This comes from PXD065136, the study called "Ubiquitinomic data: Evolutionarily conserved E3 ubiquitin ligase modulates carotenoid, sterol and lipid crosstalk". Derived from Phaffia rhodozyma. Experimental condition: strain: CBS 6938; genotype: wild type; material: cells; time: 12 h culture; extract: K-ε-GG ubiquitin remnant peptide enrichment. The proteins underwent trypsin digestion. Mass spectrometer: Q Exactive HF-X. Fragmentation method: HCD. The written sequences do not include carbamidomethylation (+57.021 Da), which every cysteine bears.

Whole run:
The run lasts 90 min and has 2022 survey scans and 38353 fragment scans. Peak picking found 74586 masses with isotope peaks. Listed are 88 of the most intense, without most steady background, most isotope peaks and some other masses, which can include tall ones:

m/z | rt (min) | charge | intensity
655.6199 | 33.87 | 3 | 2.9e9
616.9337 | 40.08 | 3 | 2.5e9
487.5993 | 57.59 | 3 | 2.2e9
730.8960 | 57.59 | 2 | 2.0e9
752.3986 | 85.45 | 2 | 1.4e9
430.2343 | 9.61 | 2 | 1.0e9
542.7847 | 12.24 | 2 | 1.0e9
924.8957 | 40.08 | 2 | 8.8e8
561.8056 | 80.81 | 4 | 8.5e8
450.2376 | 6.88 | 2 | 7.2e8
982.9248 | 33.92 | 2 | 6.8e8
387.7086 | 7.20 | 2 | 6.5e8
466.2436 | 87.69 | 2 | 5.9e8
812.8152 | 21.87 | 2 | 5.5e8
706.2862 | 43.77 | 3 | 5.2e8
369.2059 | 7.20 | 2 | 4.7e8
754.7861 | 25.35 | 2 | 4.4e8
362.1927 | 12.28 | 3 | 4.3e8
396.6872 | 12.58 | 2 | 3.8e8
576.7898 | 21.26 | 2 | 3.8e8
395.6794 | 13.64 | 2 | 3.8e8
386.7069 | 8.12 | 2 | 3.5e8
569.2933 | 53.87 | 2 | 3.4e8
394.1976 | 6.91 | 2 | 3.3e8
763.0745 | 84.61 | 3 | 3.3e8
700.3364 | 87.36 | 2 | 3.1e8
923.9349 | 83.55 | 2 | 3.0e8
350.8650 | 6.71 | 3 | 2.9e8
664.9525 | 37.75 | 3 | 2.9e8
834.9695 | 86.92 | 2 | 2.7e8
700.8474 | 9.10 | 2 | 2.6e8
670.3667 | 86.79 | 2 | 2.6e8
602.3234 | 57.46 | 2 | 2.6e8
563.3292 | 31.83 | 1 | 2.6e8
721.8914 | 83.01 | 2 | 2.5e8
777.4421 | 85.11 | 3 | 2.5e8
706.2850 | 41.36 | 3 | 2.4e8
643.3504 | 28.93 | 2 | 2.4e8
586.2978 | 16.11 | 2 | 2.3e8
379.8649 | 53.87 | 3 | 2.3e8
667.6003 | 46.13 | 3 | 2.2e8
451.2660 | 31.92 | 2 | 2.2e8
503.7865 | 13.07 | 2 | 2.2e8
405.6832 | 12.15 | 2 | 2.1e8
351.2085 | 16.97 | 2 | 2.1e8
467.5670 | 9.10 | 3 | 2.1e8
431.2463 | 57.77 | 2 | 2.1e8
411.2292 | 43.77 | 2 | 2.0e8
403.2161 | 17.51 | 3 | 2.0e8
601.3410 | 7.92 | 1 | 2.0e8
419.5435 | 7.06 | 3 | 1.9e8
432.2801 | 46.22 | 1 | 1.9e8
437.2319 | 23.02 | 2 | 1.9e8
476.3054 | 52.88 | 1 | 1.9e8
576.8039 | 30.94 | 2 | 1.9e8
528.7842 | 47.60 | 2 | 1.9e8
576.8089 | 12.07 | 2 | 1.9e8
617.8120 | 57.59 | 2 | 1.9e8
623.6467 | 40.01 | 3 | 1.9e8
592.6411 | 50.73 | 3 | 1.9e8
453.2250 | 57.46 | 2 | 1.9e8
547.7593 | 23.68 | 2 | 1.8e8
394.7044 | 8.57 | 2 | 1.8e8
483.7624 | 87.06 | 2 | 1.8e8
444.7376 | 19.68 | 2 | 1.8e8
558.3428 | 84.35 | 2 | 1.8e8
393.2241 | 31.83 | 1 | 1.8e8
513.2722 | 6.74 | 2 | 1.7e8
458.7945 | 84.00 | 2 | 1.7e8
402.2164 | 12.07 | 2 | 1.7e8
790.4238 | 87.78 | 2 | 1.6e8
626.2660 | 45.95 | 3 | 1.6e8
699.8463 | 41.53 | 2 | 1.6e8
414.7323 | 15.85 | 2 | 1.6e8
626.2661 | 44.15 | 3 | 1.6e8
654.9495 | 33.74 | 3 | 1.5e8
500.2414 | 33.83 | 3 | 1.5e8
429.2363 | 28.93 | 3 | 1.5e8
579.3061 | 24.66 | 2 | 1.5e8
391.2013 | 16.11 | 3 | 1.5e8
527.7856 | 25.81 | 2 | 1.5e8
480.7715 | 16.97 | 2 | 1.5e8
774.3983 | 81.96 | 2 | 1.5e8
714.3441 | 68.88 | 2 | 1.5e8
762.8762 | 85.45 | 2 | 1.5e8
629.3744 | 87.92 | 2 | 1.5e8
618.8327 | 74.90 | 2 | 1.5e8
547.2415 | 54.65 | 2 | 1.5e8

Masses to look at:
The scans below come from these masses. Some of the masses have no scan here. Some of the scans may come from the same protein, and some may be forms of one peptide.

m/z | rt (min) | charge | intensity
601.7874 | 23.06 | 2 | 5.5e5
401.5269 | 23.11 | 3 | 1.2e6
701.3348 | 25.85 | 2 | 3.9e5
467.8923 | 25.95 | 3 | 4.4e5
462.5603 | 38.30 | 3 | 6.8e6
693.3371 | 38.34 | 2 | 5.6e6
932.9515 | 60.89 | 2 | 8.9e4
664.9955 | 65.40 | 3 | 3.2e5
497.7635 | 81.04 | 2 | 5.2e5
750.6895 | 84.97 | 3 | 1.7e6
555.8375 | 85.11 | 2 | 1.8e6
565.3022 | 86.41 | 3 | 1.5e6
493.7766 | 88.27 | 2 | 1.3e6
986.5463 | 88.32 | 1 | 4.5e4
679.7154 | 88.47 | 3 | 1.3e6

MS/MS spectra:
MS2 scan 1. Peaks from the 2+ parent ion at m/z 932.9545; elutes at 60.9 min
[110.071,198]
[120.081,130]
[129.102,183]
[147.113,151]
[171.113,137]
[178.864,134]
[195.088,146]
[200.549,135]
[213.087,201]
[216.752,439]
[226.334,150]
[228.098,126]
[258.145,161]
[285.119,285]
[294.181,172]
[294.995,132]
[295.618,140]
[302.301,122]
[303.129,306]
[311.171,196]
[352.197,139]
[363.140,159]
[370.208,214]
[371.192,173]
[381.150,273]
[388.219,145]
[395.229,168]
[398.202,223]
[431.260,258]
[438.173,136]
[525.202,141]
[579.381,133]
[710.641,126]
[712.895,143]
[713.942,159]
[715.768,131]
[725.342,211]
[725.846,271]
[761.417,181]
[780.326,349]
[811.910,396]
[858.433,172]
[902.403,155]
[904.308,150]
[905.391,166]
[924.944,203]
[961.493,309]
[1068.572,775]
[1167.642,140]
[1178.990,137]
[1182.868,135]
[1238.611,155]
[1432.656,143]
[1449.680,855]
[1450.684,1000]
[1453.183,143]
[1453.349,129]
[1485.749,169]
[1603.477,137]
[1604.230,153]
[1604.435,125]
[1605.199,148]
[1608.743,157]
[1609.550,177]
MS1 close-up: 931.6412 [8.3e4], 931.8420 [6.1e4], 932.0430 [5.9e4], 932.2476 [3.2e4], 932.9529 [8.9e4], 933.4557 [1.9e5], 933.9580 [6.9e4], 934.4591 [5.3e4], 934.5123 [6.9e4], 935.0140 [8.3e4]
Possible identities:
* LGSSAPDFEAETTQGNIK [probable]
Assignments:
120.081,imm F
129.102,y1-H2O
147.113,y1
171.113,b2
258.145,b3
303.129,internal GSSA
398.202,b5-H2O
431.260,y4
725.342,y13 2+
725.846,y13 2+ isotope
761.417,y7
961.493,y9
1432.656,y13-NH3
1449.680,y13
1450.684,y13 isotope

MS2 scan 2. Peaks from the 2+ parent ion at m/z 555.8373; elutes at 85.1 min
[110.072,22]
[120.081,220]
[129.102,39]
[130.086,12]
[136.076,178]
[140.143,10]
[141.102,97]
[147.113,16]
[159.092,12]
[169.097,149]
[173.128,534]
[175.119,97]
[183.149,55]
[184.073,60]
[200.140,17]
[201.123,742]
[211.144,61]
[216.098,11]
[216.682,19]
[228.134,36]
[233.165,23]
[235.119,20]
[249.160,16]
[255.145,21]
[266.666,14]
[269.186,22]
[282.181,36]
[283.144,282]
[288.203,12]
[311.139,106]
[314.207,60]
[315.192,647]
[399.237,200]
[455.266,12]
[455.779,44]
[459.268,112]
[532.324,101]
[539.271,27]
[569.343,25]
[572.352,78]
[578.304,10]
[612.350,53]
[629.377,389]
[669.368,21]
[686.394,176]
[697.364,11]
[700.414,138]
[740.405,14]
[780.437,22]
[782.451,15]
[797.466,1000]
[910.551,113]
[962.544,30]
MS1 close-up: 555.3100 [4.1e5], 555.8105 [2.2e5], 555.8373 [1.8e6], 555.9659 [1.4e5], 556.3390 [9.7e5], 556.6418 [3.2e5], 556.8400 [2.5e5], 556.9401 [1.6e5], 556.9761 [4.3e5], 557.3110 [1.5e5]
Possible identities:
* TVLPAPPFLR [confident]
Assignments:
120.081,imm F
141.102,internal PA-CO
169.097,internal PA
173.128,a2
175.119,y1
183.149,internal LP-CO
201.123,b2
211.144,internal LP
282.181,internal LPA
288.203,y2
314.207,b3
315.192,y5 2+
399.237,y7 2+
455.266,internal PPFL
455.779,y8 2+
532.324,y4
612.350,y5-NH3
629.377,y5
700.414,y6
780.437,y7-NH3
797.466,y7
910.551,y8

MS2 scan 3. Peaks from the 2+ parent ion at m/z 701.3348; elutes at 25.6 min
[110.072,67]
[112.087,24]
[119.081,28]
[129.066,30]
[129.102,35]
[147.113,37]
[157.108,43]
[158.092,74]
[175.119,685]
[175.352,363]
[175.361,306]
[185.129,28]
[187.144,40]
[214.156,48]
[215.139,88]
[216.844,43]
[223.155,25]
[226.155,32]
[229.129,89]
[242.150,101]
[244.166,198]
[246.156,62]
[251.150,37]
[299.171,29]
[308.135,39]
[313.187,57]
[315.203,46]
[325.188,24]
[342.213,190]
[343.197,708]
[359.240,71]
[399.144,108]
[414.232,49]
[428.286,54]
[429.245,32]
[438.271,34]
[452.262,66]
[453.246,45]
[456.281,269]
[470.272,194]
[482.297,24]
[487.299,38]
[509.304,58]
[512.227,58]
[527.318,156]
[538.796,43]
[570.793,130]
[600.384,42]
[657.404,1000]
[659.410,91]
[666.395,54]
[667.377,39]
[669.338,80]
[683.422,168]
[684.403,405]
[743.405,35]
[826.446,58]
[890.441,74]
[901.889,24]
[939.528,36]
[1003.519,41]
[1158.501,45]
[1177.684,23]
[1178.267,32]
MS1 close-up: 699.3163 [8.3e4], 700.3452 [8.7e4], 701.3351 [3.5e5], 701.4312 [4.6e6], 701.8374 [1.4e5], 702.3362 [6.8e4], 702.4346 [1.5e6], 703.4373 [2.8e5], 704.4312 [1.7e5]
Possible identities:
* TCHLM[+15.9949]SNINAPK [probable]
Assignments:
110.072,imm H
129.102,y1-H2O
147.113,y1
226.155,y2-H2O
244.166,y2
315.203,y3
399.144,b3
429.245,y4
512.227,b4
538.796,y10-CH4SO 2+
570.793,y10 2+
669.338,p-CH4SO 2+
743.405,y7
826.446,y8-CH4SO
890.441,y8
939.528,y9-CH4SO
1003.519,y9
1158.501,b10

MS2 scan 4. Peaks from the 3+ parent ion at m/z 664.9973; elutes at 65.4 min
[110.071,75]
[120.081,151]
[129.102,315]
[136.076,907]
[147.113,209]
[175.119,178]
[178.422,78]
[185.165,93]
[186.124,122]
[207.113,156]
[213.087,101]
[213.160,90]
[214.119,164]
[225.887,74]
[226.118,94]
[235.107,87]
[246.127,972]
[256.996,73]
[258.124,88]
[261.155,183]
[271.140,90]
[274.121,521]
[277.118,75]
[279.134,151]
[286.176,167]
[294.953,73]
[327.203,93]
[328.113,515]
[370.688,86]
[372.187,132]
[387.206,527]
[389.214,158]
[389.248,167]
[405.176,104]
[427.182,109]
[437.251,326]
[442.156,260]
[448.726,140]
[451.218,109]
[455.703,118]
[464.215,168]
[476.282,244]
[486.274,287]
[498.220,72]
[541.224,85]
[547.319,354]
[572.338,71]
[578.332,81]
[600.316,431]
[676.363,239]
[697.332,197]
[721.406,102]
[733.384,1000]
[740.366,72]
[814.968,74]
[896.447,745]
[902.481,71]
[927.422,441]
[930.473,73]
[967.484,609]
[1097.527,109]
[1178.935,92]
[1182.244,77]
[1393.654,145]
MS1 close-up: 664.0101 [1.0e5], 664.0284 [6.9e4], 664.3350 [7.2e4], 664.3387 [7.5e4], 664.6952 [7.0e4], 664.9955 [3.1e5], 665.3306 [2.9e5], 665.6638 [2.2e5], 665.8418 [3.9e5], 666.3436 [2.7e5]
Possible identities:
* CILVNPDDVAYGEASK[+114.0429]K [confident]
Assignments:
129.102,y1-H2O
136.076,imm Y
147.113,y1
185.165,internal LV-CO
186.124,internal VN-CO
207.113,internal AY-CO
213.087,internal PD
213.160,internal LV
214.119,internal VN
235.107,internal AY
246.127,a2
274.121,b2
327.203,internal LVN
328.113,internal PDD
387.206,b3
389.248,y2
427.182,internal PDDV
442.156,internal NPDD
448.726,y7 2+
476.282,y3
486.274,b4
498.220,internal PDDVA
547.319,y4
600.316,b5
676.363,y5
697.332,y12 2+
733.384,y6
896.447,y7
927.422,b8
967.484,y8
1097.527,b10
1393.654,y12

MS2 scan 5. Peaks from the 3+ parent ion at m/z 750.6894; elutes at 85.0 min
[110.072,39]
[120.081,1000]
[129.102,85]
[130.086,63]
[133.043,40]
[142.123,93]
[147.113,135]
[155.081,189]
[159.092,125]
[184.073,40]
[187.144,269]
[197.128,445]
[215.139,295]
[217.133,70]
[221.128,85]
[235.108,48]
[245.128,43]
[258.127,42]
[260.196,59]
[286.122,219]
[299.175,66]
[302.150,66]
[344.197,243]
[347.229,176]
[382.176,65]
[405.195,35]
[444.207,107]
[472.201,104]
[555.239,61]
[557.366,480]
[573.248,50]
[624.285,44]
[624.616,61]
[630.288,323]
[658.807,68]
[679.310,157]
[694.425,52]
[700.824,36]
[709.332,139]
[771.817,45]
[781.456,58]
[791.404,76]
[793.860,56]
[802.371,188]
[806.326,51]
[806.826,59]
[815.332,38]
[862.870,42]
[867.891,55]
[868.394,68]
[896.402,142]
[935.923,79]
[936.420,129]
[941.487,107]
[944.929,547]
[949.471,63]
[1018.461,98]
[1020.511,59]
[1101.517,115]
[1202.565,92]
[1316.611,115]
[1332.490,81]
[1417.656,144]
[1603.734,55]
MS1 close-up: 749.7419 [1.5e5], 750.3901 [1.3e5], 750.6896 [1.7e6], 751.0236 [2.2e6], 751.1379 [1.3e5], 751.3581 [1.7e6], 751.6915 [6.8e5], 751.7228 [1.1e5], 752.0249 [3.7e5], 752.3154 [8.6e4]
Possible identities:
* ITFPGMWTNTCCSHPLSIK [confident]
Assignments:
110.072,imm H
120.081,imm F
129.102,y1-H2O
130.086,y1-NH3
133.043,imm C(cam)
147.113,y1
155.081,internal PG
159.092,imm W
187.144,a2
197.128,b2-H2O
215.139,b2
217.133,internal FP-CO
245.128,internal FP
260.196,y2
286.122,internal PGM
302.150,internal FPG
344.197,b3-H2O
347.229,y3
472.201,internal PGMW
557.366,y5
573.248,internal PGMWT
630.288,y16 3+
658.807,y11 2+
679.310,y17 3+
694.425,y6
700.824,y12-NH3 2+
709.332,y12 2+
781.456,y7
793.860,y13-NH3 2+
802.371,y13 2+
867.891,y14 2+
868.394,y14 2+ isotope
896.402,y15 2+
935.923,y16-H2O 2+
936.420,y16-NH3 2+
941.487,y8
944.929,y16 2+
1018.461,y17 2+
1101.517,y9
1202.565,y10
1316.611,y11
1417.656,y12
1603.734,y13

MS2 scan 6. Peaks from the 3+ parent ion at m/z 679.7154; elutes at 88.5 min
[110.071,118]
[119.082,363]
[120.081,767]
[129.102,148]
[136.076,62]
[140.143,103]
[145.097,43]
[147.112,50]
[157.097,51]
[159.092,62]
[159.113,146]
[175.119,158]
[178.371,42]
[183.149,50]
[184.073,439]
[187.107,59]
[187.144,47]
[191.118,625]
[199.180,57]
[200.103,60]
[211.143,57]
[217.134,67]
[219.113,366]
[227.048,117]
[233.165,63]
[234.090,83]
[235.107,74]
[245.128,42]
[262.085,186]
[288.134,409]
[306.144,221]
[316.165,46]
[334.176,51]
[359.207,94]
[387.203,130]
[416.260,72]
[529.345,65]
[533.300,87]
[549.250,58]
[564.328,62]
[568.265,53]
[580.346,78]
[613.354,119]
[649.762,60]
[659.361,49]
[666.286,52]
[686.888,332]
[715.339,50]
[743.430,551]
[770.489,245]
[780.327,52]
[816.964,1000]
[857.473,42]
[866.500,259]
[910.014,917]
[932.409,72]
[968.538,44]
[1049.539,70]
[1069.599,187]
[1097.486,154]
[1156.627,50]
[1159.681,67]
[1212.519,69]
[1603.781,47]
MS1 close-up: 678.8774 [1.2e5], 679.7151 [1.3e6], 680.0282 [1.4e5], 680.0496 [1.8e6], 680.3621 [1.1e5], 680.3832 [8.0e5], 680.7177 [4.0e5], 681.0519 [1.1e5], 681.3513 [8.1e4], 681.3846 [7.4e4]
Possible identities:
* AFSVFLFRPSDGALLLQR [confident]
Assignments:
120.081,imm F
159.113,internal SV-CO
175.119,y1
187.107,internal SV
191.118,a2
219.113,b2
235.107,internal FS
288.134,b3-H2O
306.144,b3
316.165,internal FSV-H2O
334.176,internal FSV
387.203,b4-H2O
416.260,y3
529.345,y4
533.300,b9 2+
564.328,internal FLFR
613.354,y11 2+
686.888,y12 2+
743.430,y13 2+
770.489,y7
816.964,y14 2+
866.500,y15 2+
910.014,y16 2+
968.538,b8
1069.599,y10

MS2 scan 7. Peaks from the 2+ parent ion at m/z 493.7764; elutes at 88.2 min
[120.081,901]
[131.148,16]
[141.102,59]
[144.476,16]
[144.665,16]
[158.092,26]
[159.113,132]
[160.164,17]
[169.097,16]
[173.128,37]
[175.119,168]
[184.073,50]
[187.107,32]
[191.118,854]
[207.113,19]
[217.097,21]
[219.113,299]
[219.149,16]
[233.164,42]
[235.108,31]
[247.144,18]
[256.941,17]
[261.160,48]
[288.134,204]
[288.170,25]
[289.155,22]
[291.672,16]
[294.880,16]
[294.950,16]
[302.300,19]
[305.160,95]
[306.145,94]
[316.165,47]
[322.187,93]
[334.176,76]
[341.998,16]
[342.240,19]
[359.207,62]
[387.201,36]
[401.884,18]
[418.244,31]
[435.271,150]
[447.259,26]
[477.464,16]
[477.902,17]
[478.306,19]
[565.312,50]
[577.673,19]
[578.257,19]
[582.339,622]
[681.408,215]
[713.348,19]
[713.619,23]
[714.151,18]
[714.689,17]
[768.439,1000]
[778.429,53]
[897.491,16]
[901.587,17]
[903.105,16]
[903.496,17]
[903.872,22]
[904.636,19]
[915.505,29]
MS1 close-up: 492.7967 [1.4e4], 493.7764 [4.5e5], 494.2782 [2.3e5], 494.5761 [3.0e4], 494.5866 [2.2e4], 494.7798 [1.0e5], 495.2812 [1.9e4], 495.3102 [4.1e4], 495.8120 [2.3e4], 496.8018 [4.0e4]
Compared with scan 6, this peptide measures about 1050.59 Da lighter. Recurring here: scan 6's b2, b3 and y1. Shifted by that mass, divided by the ion's charge: scan 6's y14 2+ to 291.672 (y4 2+ here).
Possible identities:
* AFSVFLFR [confident]
Assignments:
120.081,imm F
158.092,y1-NH3
159.113,internal SV-CO
169.097,internal SV-H2O
175.119,y1
187.107,internal SV
191.118,a2
207.113,internal FS-CO
217.097,internal FS-H2O
219.113,b2
219.149,internal VF-CO
233.164,internal FL-CO
235.108,internal FS
247.144,internal VF
261.160,internal FL
288.134,b3-H2O
291.672,y4 2+
305.160,y2-NH3
306.145,b3
316.165,internal FSV-H2O
322.187,y2
334.176,internal FSV
387.201,b4-H2O
418.244,y3-NH3
435.271,y3
447.259,internal SVFL
565.312,y4-NH3
582.339,y4
681.408,y5
768.439,y6
897.491,y7-H2O
915.505,y7

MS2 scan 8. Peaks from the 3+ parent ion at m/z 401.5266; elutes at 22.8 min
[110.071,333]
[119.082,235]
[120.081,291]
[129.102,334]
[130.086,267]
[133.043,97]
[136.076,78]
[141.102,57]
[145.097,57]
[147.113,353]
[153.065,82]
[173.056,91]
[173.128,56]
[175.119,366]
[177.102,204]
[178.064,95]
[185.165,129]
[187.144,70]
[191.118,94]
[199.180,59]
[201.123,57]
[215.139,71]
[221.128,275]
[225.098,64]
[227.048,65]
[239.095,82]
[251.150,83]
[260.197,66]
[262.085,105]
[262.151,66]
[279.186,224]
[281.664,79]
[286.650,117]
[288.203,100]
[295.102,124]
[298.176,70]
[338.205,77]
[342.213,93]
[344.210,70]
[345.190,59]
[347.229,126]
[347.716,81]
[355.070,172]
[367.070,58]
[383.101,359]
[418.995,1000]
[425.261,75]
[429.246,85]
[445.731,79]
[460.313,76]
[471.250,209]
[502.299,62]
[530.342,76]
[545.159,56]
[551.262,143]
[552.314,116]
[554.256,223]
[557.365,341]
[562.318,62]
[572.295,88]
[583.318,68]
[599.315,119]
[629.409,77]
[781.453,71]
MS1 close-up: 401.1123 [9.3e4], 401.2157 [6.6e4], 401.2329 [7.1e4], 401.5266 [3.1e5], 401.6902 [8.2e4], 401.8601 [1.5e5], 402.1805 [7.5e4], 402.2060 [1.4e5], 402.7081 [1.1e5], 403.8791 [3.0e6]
Compared with scan 5, this peptide measures about 1047.49 Da lighter. Shared peaks include that scan's y1, y2, y3, y5 and y7.
Possible identities:
* TCCSHPLSIK [confident]
Assignments:
110.071,imm H
129.102,y1-H2O
130.086,y1-NH3
133.043,imm C(cam)
147.113,y1
260.197,y2
262.085,b2
279.186,y5 2+
298.176,internal PLS
347.229,y3
347.716,y6 2+
460.313,y4
471.250,y8 2+
545.159,internal CCSH
551.262,y9 2+
557.365,y5
781.453,y7

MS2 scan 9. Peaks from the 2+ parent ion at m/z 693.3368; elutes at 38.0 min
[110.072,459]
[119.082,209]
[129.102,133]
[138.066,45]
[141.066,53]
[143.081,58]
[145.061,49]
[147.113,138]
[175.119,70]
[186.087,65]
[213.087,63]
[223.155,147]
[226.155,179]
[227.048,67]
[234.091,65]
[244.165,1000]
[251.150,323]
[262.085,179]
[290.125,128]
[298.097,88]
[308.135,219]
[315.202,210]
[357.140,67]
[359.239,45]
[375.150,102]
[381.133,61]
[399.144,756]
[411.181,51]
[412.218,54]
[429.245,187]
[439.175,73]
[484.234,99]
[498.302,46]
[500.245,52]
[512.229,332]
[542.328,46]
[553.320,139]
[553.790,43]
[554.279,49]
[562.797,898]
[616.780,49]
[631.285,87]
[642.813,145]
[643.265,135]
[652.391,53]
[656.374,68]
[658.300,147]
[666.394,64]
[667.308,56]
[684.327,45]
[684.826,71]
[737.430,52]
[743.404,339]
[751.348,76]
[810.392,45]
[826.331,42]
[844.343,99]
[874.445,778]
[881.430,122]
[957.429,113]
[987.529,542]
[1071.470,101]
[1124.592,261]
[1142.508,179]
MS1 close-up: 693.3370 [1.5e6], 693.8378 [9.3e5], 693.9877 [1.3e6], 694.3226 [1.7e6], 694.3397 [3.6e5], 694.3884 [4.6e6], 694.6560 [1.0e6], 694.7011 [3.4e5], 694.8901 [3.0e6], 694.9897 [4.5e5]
Compared with scan 3, this peptide measures about 16.00 Da lighter. The peaks in common include that scan's b3, b4, y1, y2, y3, y4 and y7. Moved by the same mass, divided by the ion's charge: that scan's b10 to 1142.508, y8 to 874.445, y9 to 987.529, y10 2+ to 562.797.
Possible identities:
* TCHLMSNINAPK [confident]
Assignments:
110.072,imm H
129.102,y1-H2O
147.113,y1
186.087,internal NA
223.155,internal HL-CO
226.155,y2-H2O
234.091,a2
244.165,y2
251.150,internal HL
262.085,b2
298.097,internal CH
315.202,y3
381.133,b3-H2O
399.144,b3
411.181,internal CHL
412.218,y4-NH3
429.245,y4
484.234,a4
512.229,b4
542.328,y5
553.790,y10-H2O 2+
554.279,y10-NH3 2+
562.797,y10 2+
642.813,y11 2+
643.265,b5
656.374,y6
684.327,p-H2O 2+
684.826,p-NH3 2+
743.404,y7
826.331,b7-H2O
844.343,b7
874.445,y8
957.429,b8
987.529,y9
1071.470,b9
1124.592,y10
1142.508,b10

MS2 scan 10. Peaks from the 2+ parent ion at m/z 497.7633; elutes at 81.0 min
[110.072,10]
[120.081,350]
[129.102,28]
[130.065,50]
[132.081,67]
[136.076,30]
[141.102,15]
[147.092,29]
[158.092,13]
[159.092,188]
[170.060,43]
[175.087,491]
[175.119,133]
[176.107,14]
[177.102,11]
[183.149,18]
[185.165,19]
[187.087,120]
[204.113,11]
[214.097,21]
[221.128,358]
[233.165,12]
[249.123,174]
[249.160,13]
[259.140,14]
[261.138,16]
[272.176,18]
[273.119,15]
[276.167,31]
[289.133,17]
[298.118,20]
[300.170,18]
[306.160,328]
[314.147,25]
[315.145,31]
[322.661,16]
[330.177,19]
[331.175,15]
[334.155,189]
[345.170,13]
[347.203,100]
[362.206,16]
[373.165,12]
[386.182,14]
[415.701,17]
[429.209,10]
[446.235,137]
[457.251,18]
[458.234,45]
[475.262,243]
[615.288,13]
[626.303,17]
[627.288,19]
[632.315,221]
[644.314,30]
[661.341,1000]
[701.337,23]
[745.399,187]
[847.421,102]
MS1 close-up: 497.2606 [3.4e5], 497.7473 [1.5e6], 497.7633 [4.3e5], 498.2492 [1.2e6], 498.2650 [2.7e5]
Possible identities:
* TFLWGVDR selected as M+1 [probable]
Assignments:
120.081,imm F
158.092,y1-NH3
159.092,imm W
175.119,y1
221.128,a2
249.123,b2
273.119,y2-NH3
362.206,b3
429.209,y4-NH3
446.235,y4
615.288,y5-NH3
632.315,y5
745.399,y6

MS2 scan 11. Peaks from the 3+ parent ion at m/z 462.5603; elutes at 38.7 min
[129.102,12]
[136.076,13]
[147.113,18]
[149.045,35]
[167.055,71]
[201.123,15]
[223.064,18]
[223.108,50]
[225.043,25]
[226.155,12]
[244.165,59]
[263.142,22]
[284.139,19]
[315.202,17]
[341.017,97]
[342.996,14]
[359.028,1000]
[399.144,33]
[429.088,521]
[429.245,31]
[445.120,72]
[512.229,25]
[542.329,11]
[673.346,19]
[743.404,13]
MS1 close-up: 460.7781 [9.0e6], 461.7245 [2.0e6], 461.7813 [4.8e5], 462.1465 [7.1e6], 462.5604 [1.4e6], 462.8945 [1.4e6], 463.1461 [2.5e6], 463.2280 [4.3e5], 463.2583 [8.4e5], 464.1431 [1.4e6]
Same neutral mass as scan 9, in a different charge state. Recurring here: that scan's b3, b4, y1, y2, y3, y4, y5 and y7.
Possible identities:
* TCHLMSNINAPK [probable]
Assignments:
129.102,y1-H2O
147.113,y1
226.155,y2-H2O
244.165,y2
315.202,y3
399.144,b3
429.245,y4
512.229,b4
542.329,y5
743.404,y7

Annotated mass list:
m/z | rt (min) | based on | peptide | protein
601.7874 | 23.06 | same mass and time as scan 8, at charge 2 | TCCSHPLSIK | IDI
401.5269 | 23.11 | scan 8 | TCCSHPLSIK | IDI
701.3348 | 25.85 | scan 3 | TCHLM[+15.9949]SNINAPK | IDI
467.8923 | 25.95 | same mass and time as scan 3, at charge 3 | TCHLM[+15.9949]SNINAPK | IDI
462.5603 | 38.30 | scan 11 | TCHLMSNINAPK | IDI
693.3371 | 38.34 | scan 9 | TCHLMSNINAPK | IDI
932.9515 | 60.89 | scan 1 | LGSSAPDFEAETTQGNIK | Cysteine peroxiredoxin (A0A0F7SJU4)
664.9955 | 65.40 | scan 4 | CILVNPDDVAYGEASK[+114.0429]K | IDI
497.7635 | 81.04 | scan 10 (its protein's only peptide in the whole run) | TFLWGVDR selected as M+1 | Uncharacterized conserved nuclear protein (A0A0F7SE95) (rests on one peptide)
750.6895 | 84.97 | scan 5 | ITFPGMWTNTCCSHPLSIK | IDI
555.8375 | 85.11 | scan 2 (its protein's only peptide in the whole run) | TVLPAPPFLR | Uncharacterized conserved nuclear protein (A0A0F7SE95) (rests on one peptide)
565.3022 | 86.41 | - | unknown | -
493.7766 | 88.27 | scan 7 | AFSVFLFR | IDI
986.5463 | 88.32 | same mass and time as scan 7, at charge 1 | AFSVFLFR | IDI
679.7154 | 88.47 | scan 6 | AFSVFLFRPSDGALLLQR | IDI

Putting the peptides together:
- Scans 2 and 10: 2 peptides of Uncharacterized conserved nuclear protein (A0A0F7SE95, Phaffia rhodozyma). These scans cover residues 39-46 and 102-111 of its 185 residues.
- Scans 3, 4, 5, 6, 7, 8, 9 and 11: 6 peptides of Isopentenyl-diphosphate delta-isomerase (IDI, O42641, Phaffia rhodozyma). These scans cover residues 34-62, 68-85 and 91-109 of its 251 residues.